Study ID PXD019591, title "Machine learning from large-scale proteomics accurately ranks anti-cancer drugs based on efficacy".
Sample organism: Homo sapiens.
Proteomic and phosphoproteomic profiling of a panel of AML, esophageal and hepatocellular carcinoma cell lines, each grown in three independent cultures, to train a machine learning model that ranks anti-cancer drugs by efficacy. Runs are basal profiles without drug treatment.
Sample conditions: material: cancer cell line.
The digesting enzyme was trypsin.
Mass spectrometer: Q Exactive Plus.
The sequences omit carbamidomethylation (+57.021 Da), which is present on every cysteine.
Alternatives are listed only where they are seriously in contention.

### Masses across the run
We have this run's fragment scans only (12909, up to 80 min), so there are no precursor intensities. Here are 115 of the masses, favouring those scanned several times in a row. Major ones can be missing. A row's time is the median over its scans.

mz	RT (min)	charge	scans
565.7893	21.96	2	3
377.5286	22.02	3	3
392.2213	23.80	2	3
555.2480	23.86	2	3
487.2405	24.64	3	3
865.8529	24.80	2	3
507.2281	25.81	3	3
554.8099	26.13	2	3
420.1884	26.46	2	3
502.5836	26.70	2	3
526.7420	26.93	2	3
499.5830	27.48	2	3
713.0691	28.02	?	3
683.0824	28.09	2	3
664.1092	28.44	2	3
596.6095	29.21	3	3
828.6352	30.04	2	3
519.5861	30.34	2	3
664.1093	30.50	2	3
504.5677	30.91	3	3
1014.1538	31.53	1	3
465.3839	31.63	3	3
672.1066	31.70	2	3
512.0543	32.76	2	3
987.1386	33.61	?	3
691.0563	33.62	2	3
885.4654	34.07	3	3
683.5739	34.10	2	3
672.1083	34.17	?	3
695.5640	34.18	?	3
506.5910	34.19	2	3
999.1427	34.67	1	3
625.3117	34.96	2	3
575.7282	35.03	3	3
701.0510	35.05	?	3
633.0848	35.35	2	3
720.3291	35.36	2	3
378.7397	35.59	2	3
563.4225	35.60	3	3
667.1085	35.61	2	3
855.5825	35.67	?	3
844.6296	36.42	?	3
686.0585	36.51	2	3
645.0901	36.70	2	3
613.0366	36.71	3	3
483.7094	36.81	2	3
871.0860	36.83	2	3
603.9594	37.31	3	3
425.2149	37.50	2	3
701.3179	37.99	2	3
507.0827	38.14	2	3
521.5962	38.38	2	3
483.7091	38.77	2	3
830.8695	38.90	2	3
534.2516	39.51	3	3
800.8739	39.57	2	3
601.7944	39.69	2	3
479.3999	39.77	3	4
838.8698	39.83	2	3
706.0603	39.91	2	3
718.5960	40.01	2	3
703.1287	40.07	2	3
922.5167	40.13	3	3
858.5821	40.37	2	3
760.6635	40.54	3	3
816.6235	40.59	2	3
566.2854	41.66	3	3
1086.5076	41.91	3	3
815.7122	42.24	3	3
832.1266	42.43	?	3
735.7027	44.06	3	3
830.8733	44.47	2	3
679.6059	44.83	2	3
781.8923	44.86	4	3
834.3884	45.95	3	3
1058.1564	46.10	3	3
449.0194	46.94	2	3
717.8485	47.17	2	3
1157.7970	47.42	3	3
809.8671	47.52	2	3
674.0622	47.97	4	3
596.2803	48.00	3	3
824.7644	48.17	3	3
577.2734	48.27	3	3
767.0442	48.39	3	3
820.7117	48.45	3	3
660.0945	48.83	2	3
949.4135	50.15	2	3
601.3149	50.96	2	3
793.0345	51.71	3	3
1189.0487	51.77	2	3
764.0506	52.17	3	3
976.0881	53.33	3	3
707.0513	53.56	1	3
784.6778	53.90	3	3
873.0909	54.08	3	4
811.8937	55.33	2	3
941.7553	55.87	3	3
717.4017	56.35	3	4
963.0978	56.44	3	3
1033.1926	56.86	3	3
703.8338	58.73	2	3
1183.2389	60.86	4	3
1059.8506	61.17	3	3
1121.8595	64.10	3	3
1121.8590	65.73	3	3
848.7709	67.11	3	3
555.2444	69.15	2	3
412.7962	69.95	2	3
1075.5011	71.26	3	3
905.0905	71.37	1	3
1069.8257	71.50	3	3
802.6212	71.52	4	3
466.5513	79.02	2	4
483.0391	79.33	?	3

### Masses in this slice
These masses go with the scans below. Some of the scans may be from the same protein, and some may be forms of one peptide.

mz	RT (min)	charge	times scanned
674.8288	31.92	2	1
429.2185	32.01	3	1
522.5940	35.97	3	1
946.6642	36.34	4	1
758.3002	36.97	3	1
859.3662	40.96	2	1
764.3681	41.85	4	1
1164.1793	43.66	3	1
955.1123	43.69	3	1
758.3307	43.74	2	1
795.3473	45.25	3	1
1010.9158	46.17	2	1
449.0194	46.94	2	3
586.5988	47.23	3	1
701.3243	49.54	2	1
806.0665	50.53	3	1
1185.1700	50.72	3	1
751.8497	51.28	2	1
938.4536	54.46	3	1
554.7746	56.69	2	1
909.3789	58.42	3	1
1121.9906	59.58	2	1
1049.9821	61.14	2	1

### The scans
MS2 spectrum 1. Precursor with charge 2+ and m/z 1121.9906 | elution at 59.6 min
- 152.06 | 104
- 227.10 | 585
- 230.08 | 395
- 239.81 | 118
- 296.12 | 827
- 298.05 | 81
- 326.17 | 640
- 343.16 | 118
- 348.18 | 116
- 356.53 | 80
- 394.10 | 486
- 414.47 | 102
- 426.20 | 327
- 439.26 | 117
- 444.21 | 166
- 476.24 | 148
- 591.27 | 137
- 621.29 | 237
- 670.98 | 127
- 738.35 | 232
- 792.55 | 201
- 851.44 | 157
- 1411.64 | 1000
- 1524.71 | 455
Fragment ions: 348.18 is y3; 476.24 is y4; 591.27 is y5; 738.35 is y6; 851.44 is y7; 1411.64 is y12; 1524.71 is y13; 394.10 is b3; 296.12 is b3-H3PO4; 621.29 is b6-H3PO4; 227.10 is internal PE; 326.17 is internal PEV; 439.26 is internal PEVL
Putative IDs:
1) S[Phospho]PEPEVLSTQEDLFDQSNK | 0.90
From: TP53-binding protein 1 (TP53BP1, Q12888)

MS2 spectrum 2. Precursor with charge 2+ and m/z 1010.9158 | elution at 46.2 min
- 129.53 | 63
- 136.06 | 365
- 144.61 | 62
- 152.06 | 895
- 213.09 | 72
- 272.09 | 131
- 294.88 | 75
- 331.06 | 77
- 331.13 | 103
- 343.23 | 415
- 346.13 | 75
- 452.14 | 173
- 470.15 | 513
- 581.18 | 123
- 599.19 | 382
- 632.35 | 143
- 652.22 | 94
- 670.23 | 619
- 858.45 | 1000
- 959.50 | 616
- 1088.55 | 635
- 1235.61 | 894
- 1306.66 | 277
Fragment ions: 343.23 is y3; 632.35 is y6; 858.45 is y8; 959.50 is y9; 1088.55 is y10; 1235.61 is y11; 1306.66 is y12; 272.09 is b3-H3PO4
Putative IDs:
1) S[Phospho]SDSEEAFETPESTTPVK | 0.35
2) SS[Phospho]DSEEAFETPESTTPVK | 0.35
3) SSDS[Phospho]EEAFETPESTTPVK | 0.20
The fragments leave the site open.
From: Transforming acidic coiled-coil-containing protein 2 (TACC2, O95359)

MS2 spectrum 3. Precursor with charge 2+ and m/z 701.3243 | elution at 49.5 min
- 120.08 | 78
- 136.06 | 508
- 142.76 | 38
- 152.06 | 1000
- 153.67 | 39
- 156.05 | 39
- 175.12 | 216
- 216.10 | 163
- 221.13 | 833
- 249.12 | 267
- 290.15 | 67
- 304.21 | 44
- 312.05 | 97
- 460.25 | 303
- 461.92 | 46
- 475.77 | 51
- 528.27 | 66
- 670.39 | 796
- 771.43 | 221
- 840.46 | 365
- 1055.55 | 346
Fragment ions: 175.12 is y1; 290.15 is y2; 460.25 is y4; 670.39 is y6; 771.43 is y7; 249.12 is b2; 840.46 is y8-H3PO4; 1055.55 is y10-H3PO4; 528.27 is y10-H3PO4++; 221.13 is a2; 216.10 is internal SQ; 120.08 is imm F
Putative IDs:
1) TFSQS[Phospho]TPIGLDR | 0.85
2) TFSQST[Phospho]PIGLDR | 0.10
The fragments leave the site open.
From: Isoform 6 of Spermatogenesis-associated protein 13 (SPATA13, Q96N96-6) (or a close relative)

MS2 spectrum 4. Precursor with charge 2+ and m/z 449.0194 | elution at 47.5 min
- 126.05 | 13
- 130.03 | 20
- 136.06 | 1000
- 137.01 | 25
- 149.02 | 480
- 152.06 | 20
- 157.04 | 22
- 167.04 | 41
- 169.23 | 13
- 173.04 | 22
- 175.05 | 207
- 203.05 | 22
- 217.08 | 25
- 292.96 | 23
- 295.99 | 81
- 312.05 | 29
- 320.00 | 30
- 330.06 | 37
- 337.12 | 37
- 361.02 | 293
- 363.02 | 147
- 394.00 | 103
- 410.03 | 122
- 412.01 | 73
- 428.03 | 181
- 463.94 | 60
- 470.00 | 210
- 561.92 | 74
Fragment ions: no assignments
Putative IDs: unidentified

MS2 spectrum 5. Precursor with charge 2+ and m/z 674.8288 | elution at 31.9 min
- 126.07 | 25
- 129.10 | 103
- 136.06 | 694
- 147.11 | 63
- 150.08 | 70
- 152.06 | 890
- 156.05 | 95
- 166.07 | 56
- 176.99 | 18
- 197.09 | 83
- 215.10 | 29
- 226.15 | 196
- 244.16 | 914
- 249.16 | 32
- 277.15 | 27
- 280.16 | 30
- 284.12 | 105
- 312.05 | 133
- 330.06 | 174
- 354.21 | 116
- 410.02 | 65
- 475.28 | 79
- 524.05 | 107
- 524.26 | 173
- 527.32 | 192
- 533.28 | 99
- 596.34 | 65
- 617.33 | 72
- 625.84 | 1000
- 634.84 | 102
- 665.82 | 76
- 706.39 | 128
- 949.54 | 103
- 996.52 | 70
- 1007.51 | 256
Fragment ions: 147.11 is y1; 244.16 is y2; 527.32 is y5; 524.26 is y9++; 215.10 is b2; 129.10 is y1-H2O; 596.34 is y6-H3PO4; 949.54 is y9-H3PO4; 475.28 is y9-H3PO4++; 197.09 is b2-H2O; 284.12 is b3-H2O; 1007.51 is b10-H3PO4; 625.84 is parent-H3PO4++; 665.82 is parent-H2O++; 354.21 is internal PQK
Putative IDs:
1) [Acetyl]-ATSPQKS[Phospho]PSVPK | 0.99
From: Alpha-parvin (PARVA, Q9NVD7)

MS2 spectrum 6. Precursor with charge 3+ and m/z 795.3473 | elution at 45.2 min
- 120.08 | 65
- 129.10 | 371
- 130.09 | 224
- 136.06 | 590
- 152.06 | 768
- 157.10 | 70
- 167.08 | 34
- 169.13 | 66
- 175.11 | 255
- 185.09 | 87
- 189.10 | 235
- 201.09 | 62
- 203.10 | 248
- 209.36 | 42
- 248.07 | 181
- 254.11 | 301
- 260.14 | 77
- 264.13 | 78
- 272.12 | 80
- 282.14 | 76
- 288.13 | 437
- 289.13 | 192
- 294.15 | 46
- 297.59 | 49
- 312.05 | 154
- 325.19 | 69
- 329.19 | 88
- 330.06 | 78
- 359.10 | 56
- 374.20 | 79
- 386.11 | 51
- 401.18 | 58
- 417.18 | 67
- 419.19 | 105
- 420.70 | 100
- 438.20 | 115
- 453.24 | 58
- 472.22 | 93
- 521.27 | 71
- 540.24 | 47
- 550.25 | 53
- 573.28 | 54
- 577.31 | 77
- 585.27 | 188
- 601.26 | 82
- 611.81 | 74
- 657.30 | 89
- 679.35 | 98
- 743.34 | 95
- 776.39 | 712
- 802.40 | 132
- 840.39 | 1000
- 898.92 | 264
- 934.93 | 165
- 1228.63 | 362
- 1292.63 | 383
Fragment ions: 294.15 is y2; 438.20 is y4; 585.27 is y5; 743.34 is y7; 840.39 is y8; 420.70 is y8++; 1292.63 is y12; 898.92 is y16++; 203.10 is b2; 129.10 is y1-H2O; 130.09 is y1-NH3; 374.20 is y4-CH4SO; 521.27 is y5-CH4SO; 776.39 is y8-CH4SO; 1228.63 is y12-CH4SO; 185.09 is b2-H2O; 272.12 is b3-H3PO4; 419.19 is b4-H3PO4; 175.11 is a2; 325.19 is internal PVQ; 386.11 is internal S[Phospho]FA; 453.24 is internal PVQQ; 120.08 is imm F
Putative IDs:
1) TTS[Phospho]FAESCKPVQQPSAFGSM[Oxidation]K | 0.85
2) TTSFAES[Phospho]CKPVQQPSAFGSM[Oxidation]K | 0.05
The fragments leave the site open.
From: Glycogen synthase kinase-3 beta (GSK3B, P49841)

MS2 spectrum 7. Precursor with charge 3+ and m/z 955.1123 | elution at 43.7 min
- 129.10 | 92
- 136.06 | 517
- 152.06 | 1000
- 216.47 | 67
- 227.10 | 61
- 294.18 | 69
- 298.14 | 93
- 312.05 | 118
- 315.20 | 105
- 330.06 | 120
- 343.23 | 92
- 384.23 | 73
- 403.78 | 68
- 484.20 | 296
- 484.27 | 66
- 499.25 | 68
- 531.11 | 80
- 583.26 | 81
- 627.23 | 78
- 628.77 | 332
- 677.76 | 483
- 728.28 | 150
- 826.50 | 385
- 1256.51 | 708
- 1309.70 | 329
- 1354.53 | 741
Fragment ions: 315.20 is y3; 1354.53 is y13; 677.76 is y13++; 728.28 is y14++; 343.23 is b3; 826.50 is b8; 1309.70 is b13; 129.10 is y1-H2O; 384.23 is y4-H3PO4; 499.25 is y5-H3PO4; 628.77 is y13-H3PO4++; 227.10 is internal PE; 298.14 is internal APE; 484.20 is internal PEAGE; 484.27 is internal PLTTA
Putative IDs:
1) KTLPLTTAPEAGEVTPSDSGGQEDS[Phospho]PAK | 0.85
2) other | 0.15
From: Transforming acidic coiled-coil-containing protein 2 (TACC2, O95359)

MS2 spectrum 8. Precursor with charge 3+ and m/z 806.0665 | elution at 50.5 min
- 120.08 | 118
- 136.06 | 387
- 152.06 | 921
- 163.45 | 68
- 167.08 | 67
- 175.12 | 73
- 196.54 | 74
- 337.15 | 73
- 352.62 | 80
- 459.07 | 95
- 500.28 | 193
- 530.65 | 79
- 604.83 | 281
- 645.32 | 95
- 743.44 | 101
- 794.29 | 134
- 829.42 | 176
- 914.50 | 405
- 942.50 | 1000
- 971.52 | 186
Fragment ions: 175.12 is y1; 500.28 is y4; 971.52 is y8; 829.42 is b8; 942.50 is b9; 914.50 is a9
Putative IDs:
1) SRQELASGLPS[Phospho]PAATQELPVER | 0.60
2) other | 0.40
From: Transforming acidic coiled-coil-containing protein 2 (TACC2, O95359), if the peptide is right

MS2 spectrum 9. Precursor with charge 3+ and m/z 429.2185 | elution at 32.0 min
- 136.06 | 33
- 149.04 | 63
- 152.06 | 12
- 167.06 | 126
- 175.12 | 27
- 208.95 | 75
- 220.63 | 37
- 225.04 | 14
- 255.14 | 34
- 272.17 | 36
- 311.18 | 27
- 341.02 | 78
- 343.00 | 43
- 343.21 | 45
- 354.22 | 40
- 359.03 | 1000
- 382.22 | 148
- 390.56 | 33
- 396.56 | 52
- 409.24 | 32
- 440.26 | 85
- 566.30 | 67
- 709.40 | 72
Fragment ions: 175.12 is y1; 272.17 is y2; 343.21 is y3; 440.26 is y4; 220.63 is y4++; 311.18 is b3; 382.22 is b4; 566.30 is b6; 255.14 is y2-NH3; 709.40 is y7-H3PO4; 354.22 is a4; 396.56 is parent-H3PO4+++
Putative IDs:
1) RPGAPSLS[Phospho]PAPR | 0.95
From: DDB1- and CUL4-associated factor 10 (DCAF10, Q5QP82)

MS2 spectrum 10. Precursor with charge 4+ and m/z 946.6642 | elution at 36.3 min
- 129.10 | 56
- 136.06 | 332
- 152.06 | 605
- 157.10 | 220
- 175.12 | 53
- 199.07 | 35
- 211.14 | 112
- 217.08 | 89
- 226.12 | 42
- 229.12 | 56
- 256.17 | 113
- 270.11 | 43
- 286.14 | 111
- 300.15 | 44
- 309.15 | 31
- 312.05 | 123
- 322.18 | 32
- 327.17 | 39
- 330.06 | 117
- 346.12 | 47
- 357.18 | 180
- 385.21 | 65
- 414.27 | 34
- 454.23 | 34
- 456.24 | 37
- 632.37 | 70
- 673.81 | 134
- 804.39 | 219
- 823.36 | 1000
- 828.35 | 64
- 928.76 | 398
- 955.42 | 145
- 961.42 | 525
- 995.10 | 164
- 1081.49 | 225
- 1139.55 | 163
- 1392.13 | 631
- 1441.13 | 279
Fragment ions: 175.12 is y1; 226.12 is y3++; 1081.49 is y9; 673.81 is y11++; 823.36 is y14++; 995.10 is y27+++; 157.10 is b2; 256.17 is b3; 385.21 is b4; 456.24 is b5; 129.10 is a2; 286.14 is internal GVE; 300.15 is internal VEA; 309.15 is internal PQT-H2O; 327.17 is internal PQT; 346.12 is internal SEE; 357.18 is internal GVEA
Putative IDs:
1) VGVEASEET[Phospho]PQTSSSSARPGTPSDHQSQEASQFER | 0.25
2) VGVEASEETPQTSSSSARPGT[Phospho]PSDHQSQEASQFER | 0.15
3) VGVEAS[Phospho]EETPQTSSSSARPGTPSDHQSQEASQFER | 0.10
4) VGVEASEETPQTS[Phospho]SSSARPGTPSDHQSQEASQFER | 0.10
5) other | 0.40
The fragments leave the site open.
From: GRB10-interacting GYF protein 2 (GIGYF2, Q6Y7W6), if the peptide is right

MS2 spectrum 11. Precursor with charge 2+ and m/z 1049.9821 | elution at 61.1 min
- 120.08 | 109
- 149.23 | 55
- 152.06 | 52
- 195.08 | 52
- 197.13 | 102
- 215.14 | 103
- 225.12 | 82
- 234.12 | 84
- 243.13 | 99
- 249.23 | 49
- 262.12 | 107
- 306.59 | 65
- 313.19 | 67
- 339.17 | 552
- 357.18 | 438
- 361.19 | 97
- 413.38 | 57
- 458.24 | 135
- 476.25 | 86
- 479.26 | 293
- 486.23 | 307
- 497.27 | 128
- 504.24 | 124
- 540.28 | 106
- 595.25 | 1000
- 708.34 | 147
Fragment ions: 595.25 is y5; 708.34 is y6; 243.13 is b2; 357.18 is b3; 504.24 is b4; 313.19 is y3-H3PO4; 497.27 is y5-H3PO4; 225.12 is b2-H2O; 339.17 is b3-H2O; 486.23 is b4-H2O; 215.14 is a2; 476.25 is a4; 234.12 is internal NF-CO; 262.12 is internal NF; 361.19 is internal NFV; 120.08 is imm F
Putative IDs:
1) ELNFVTDSVEQELPSS[Phospho]PK | 0.80
2) ELNFVTDSVEQELPS[Phospho]SPK | 0.05
The fragments leave the site open.
From: Centrosomal protein of 76 kDa (CEP76, Q8TAP6)

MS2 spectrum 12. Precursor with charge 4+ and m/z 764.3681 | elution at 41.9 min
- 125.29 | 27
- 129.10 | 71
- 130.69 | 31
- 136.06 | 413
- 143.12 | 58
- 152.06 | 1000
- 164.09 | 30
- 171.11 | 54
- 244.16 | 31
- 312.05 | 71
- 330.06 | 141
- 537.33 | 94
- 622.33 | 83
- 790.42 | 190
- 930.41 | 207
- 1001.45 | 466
Fragment ions: 244.16 is y2; 622.33 is y6; 790.42 is y8; 930.41 is b10; 1001.45 is b11; 129.10 is y1-H2O
Putative IDs:
1) KVDEGAGDSAAVASGGAQTLALAGS[Phospho]PAPSGHPK | 0.50
2) KVDEGAGDSAAVAS[Phospho]GGAQTLALAGSPAPSGHPK | 0.05
3) other | 0.45
The fragments leave the site open.
From: Opioid growth factor receptor (OGFR, Q9NZT2), if the peptide is right

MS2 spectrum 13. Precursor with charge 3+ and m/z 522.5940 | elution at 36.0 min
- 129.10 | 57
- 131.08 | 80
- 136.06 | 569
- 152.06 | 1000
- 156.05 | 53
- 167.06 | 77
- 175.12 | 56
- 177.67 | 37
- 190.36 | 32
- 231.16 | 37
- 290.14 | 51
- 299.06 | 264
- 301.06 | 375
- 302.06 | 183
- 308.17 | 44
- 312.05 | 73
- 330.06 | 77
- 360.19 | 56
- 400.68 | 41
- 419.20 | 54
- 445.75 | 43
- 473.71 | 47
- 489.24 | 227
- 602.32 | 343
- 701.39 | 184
Fragment ions: 175.12 is y1; 360.19 is y3; 489.24 is y4; 602.32 is y5; 701.39 is y6; 131.08 is a2
Putative IDs:
1) SASNKS[Phospho]PLVLEANR | 0.55
2) S[Phospho]ASNKSPLVLEANR | 0.15
3) SAS[Phospho]NKSPLVLEANR | 0.15
The fragments leave the site open.
From: Ubiquitin carboxyl-terminal hydrolase BAP1 (BAP1, Q92560)

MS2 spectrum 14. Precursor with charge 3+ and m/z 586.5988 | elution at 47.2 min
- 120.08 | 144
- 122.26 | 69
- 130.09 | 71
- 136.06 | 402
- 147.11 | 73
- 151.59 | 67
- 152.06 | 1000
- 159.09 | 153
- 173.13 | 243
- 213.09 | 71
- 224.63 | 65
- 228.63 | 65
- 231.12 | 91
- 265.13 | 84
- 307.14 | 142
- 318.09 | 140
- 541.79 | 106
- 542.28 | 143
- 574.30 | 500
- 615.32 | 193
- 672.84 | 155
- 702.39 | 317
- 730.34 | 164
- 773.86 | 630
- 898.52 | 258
Fragment ions: 147.11 is y1; 307.14 is y2; 574.30 is y5; 702.39 is y6; 898.52 is y8; 130.09 is y1-NH3; 541.79 is y10-H3PO4++; 615.32 is y11-H3PO4++; 672.84 is y12-H3PO4++; 730.34 is y13-H3PO4++; 773.86 is y14-H3PO4++; 173.13 is a2; 318.09 is internal SDD; 120.08 is imm F; 542.28 is y10-H3PO4++ isotope
Putative IDs:
1) LSDDFDS[Phospho]PVKGPLCK | 0.99
From: Remodeling and spacing factor 1 (RSF1, Q96T23)

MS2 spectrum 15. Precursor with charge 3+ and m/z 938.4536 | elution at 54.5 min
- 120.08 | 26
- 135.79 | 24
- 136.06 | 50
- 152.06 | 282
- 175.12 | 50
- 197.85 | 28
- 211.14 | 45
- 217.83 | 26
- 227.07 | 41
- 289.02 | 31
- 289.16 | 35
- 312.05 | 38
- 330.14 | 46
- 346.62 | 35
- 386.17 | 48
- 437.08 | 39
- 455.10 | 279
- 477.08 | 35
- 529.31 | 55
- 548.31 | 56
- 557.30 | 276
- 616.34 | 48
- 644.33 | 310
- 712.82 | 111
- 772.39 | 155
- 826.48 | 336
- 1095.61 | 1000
Fragment ions: 175.12 is y1; 557.30 is y5; 644.33 is y6; 772.39 is y7; 1095.61 is y10; 548.31 is y10++; 330.14 is b3; 211.14 is internal LP
Putative IDs:
1) NSQPHS[Phospho]PTSSLTSGGSLPLLQSPPSTR | 0.30
2) NSQPHSPTSSLTS[Phospho]GGSLPLLQSPPSTR | 0.05
3) NSQPHSPTSS[Phospho]LTSGGSLPLLQSPPSTR | 0.05
4) NSQPHSPTSSLTSGGS[Phospho]LPLLQSPPSTR | 0.05
5) other | 0.55
The fragments leave the site open.
From: Angiomotin (AMOT, Q4VCS5), if the peptide is right

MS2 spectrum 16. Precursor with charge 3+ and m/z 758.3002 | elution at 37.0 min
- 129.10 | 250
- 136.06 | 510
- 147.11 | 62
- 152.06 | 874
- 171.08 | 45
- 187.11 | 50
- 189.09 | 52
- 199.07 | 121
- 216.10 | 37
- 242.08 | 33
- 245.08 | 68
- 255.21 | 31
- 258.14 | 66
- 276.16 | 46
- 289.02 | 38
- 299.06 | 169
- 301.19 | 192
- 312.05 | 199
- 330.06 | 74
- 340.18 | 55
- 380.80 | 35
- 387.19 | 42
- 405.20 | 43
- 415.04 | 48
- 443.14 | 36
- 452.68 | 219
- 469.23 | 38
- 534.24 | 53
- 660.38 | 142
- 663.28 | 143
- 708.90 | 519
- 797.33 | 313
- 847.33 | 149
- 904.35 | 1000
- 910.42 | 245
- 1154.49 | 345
Fragment ions: 147.11 is y1; 276.16 is y2; 405.20 is y3; 534.24 is y4; 663.28 is y5; 129.10 is y1-H2O; 258.14 is y2-H2O; 387.19 is y3-H2O; 847.33 is y7-H3PO4; 904.35 is y8-H3PO4; 452.68 is y8-H3PO4++; 199.07 is b2-H2O; 443.14 is b4-H2O; 797.33 is b7-H2O; 910.42 is b8-H2O; 1154.49 is b10-H2O; 189.09 is a2; 245.08 is internal ED; 340.18 is internal PEI; 469.23 is internal PEIE
Putative IDs:
1) ESEDKPEIEDVGS[Phospho]DEEEEK | 0.90
From: Heat shock protein HSP 90-alpha (HSP90AA1, P07900)

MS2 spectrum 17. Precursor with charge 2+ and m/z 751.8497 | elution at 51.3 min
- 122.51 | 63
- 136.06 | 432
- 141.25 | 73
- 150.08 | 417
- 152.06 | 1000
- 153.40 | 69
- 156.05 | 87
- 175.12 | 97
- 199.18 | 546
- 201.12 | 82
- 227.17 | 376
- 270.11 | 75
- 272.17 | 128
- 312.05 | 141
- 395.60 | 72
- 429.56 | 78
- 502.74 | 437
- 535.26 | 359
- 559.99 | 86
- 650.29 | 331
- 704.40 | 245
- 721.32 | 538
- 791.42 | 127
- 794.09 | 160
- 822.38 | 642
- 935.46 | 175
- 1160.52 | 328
Fragment ions: 175.12 is y1; 535.26 is y4; 650.29 is y5; 721.32 is y6; 822.38 is y7; 935.46 is y8; 227.17 is b2; 502.74 is y9-H3PO4++; 199.18 is a2; 201.12 is internal LS
Putative IDs:
1) LLSSS[Phospho]LTADCSLR | 0.45
2) LLSS[Phospho]SLTADCSLR | 0.30
3) LLS[Phospho]SSLTADCSLR | 0.25
The fragments leave the site open.
From: N-alpha-acetyltransferase 30 (NAA30, Q147X3)

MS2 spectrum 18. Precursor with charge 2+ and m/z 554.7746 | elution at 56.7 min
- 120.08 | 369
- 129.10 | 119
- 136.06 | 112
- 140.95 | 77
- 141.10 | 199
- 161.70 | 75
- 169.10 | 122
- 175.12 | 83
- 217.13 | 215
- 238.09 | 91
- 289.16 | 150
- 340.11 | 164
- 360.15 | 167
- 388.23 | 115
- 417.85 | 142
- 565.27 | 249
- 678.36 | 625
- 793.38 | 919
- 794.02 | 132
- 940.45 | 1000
Fragment ions: 175.12 is y1; 289.16 is y2; 565.27 is y4; 678.36 is y5; 793.38 is y6; 940.45 is y7; 169.10 is b2; 141.10 is a2; 360.15 is internal PFD; 120.08 is imm F
Putative IDs:
1) APFDLFENR | 0.99
From: Heat shock protein HSP 90-alpha (HSP90AA1, P07900)

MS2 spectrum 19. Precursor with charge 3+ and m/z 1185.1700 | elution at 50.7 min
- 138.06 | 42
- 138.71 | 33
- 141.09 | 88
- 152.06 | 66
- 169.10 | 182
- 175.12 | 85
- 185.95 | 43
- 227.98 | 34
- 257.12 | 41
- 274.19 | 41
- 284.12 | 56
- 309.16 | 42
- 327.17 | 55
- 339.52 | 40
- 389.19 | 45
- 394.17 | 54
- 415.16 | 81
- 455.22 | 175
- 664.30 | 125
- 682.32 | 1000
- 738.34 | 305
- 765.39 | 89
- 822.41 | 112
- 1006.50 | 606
Fragment ions: 175.12 is y1; 274.19 is y2; 765.39 is y6; 822.41 is y7; 455.22 is y8++; 1006.50 is y9; 415.16 is b5; 682.32 is b8; 664.30 is b8-H2O; 169.10 is internal PA; 284.12 is internal DPA; 309.16 is internal PTQ-H2O; 327.17 is internal PTQ
Putative IDs:
1) GGQGDPAVPTQQPADPST[Phospho]PEQQNS[Phospho]PSGSEQFVR | 0.50
2) GGQGDPAVPTQQPADPS[Phospho]TPEQQNS[Phospho]PSGSEQFVR | 0.25
3) GGQGDPAVPT[Phospho]QQPADPSTPEQQNS[Phospho]PSGSEQFVR | 0.10
4) other | 0.15
The fragments leave the site open.
From: Zinc finger protein 185 (ZNF185, O15231)

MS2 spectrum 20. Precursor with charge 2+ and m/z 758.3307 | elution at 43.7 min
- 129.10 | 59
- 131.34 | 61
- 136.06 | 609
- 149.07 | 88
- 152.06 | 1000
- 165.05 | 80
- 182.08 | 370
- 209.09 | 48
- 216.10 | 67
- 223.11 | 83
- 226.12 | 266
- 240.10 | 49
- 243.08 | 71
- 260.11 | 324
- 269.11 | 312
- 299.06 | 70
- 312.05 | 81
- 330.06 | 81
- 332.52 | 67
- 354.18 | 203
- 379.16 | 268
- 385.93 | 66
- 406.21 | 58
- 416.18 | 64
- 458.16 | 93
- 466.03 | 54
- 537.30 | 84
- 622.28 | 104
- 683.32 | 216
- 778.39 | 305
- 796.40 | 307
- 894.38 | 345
Fragment ions: 182.08 is y1; 269.11 is y2; 622.28 is y5; 260.11 is b2; 894.38 is b7; 379.16 is y3-H2O; 243.08 is b2-NH3; 458.16 is b4-H3PO4; 683.32 is b6-H3PO4; 796.40 is b7-H3PO4; 216.10 is internal QS; 354.18 is internal PQQ
Putative IDs:
1) MQES[Phospho]PKLPQQSY | 0.99
From: Transforming acidic coiled-coil-containing protein 2 (TACC2, O95359)

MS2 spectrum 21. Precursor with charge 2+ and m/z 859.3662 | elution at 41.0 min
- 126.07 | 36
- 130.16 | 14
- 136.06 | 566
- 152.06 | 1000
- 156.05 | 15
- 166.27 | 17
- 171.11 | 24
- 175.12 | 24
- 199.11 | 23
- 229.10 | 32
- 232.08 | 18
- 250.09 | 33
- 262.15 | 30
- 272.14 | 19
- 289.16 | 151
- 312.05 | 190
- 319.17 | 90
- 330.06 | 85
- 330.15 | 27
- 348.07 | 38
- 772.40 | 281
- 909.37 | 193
Fragment ions: 175.12 is y1; 262.15 is y2; 319.17 is y3; 772.40 is y7; 199.11 is b2; 330.15 is b3; 171.11 is a2
Putative IDs:
1) TPMYGSQT[Phospho]PLQDGSR | 0.60
2) TPMYGS[Phospho]QTPLQDGSR | 0.15
3) TPMY[Phospho]GSQTPLQDGSR | 0.10
The fragments leave the site open.
From: Transcription elongation factor SPT5 (SUPT5H, O00267)

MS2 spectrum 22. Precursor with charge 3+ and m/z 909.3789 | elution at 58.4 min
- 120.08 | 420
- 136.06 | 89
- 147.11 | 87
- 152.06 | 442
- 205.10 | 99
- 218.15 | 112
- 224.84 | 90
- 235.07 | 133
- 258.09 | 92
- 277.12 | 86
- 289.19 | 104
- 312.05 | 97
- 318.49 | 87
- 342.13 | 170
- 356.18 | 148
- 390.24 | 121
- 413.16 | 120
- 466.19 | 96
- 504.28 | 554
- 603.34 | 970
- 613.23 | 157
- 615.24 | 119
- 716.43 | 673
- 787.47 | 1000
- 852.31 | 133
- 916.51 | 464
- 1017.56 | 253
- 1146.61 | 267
Fragment ions: 147.11 is y1; 218.15 is y2; 289.19 is y3; 390.24 is y4; 504.28 is y5; 603.34 is y6; 716.43 is y7; 787.47 is y8; 916.51 is y9; 1017.56 is y10; 1146.61 is y11; 235.07 is b2; 258.09 is internal PC; 277.12 is internal FE; 120.08 is imm F
Putative IDs:
1) M[Oxidation]SES[Phospho]PTPCSGSSFEETEALVNTAAK | 0.55
2) M[Oxidation]SESPT[Phospho]PCSGSSFEETEALVNTAAK | 0.20
3) M[Oxidation]SESPTPCSGSS[Phospho]FEETEALVNTAAK | 0.10
4) M[Oxidation]SESPTPCSGS[Phospho]SFEETEALVNTAAK | 0.05
The fragments leave the site open.
From: Transforming acidic coiled-coil-containing protein 2 (TACC2, O95359)

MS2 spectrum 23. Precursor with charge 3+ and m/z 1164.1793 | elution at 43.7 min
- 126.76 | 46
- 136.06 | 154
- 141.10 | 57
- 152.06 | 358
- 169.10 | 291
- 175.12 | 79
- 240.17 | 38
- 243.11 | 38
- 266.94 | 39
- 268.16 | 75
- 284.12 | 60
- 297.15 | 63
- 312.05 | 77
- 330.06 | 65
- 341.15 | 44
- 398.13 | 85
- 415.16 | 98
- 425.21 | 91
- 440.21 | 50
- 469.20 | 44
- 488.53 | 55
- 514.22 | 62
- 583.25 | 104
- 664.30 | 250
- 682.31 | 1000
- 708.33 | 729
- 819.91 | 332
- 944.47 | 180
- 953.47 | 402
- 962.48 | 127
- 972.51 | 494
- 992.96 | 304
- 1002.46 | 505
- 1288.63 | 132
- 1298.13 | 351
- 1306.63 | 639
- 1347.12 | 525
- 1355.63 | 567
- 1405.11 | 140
Fragment ions: 175.12 is y1; 972.51 is y9; 1405.11 is y25++; 243.11 is b3; 415.16 is b5; 583.25 is b7; 682.31 is b8; 819.91 is y15-H3PO4++; 1002.46 is y18-H3PO4++; 398.13 is b5-NH3; 664.30 is b8-H2O; 268.16 is internal PAV; 284.12 is internal DPA; 297.15 is internal PAQ; 341.15 is internal GDPA; 425.21 is internal PAQQ
Putative IDs:
1) GGQGDPAVPAQQPADPST[Phospho]PERQSS[Phospho]PSGSEQLVR | 0.40
2) GGQGDPAVPAQQPADPS[Phospho]TPERQSS[Phospho]PSGSEQLVR | 0.35
3) GGQGDPAVPAQQPADPST[Phospho]PERQS[Phospho]SPSGSEQLVR | 0.05
4) GGQGDPAVPAQQPADPS[Phospho]TPERQS[Phospho]SPSGSEQLVR | 0.05
The fragments leave the site open.
From: Zinc finger protein 185 (ZNF185, O15231)

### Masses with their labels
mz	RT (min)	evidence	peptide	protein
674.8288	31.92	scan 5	[Acetyl]-ATSPQKS[Phospho]PSVPK	PARVA
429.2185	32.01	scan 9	RPGAPSLS[Phospho]PAPR	DCAF10
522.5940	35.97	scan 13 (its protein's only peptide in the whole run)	SASNKS[Phospho]PLVLEANR (site uncertain)	BAP1 (rests on one peptide)
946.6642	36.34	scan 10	VGVEASEET[Phospho]PQTSSSSARPGTPSDHQSQEASQFER (only a guess)	GIGYF2, if the peptide is right
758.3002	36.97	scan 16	ESEDKPEIEDVGS[Phospho]DEEEEK	HSP90AA1
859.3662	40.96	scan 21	TPMYGSQT[Phospho]PLQDGSR (site uncertain)	SUPT5H
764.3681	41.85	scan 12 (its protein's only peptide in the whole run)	KVDEGAGDSAAVASGGAQTLALAGS[Phospho]PAPSGHPK (only a guess)	OGFR, if the peptide is right (rests on one peptide)
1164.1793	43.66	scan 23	GGQGDPAVPAQQPADPST[Phospho]PERQSS[Phospho]PSGSEQLVR (site uncertain)	ZNF185
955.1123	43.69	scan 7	KTLPLTTAPEAGEVTPSDSGGQEDS[Phospho]PAK	TACC2
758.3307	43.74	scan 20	MQES[Phospho]PKLPQQSY	TACC2
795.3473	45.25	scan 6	TTS[Phospho]FAESCKPVQQPSAFGSM[Oxidation]K (site uncertain)	GSK3B
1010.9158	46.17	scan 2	S[Phospho]SDSEEAFETPESTTPVK (site uncertain)	TACC2
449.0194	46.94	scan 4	unknown	-
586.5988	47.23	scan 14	LSDDFDS[Phospho]PVKGPLCK	RSF1
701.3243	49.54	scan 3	TFSQS[Phospho]TPIGLDR (site uncertain)	SPATA13 (or a close relative)
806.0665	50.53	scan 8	SRQELASGLPS[Phospho]PAATQELPVER (uncertain)	TACC2, if the peptide is right
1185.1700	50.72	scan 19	GGQGDPAVPTQQPADPST[Phospho]PEQQNS[Phospho]PSGSEQFVR (site uncertain)	ZNF185
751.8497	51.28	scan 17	LLSSS[Phospho]LTADCSLR (site uncertain)	NAA30
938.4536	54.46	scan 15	NSQPHS[Phospho]PTSSLTSGGSLPLLQSPPSTR (only a guess)	AMOT, if the peptide is right
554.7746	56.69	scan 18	APFDLFENR	HSP90AA1
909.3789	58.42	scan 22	M[Oxidation]SES[Phospho]PTPCSGSSFEETEALVNTAAK (site uncertain)	TACC2
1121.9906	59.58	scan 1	S[Phospho]PEPEVLSTQEDLFDQSNK	TP53BP1
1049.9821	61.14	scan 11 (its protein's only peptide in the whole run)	ELNFVTDSVEQELPSS[Phospho]PK (site uncertain)	CEP76 (rests on one peptide)

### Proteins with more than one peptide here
- Scans 2, 7, 20 and 22: 4 peptides of Transforming acidic coiled-coil-containing protein 2 (TACC2, O95359). These scans cover residues 1946-1963, 2232-2259, 2356-2367 and 2566-2590 of its 2948 residues. Scan 8 may belong here too.
- Scans 16 and 18: 2 peptides of Heat shock protein HSP 90-alpha (HSP90AA1, P07900). These scans cover residues 251-269 and 347-355 of its 732 residues.
- Scans 19 and 23: 2 peptides of Zinc finger protein 185 (ZNF185, O15231). These scans cover residues 430-462 and 496-528 of its 689 residues.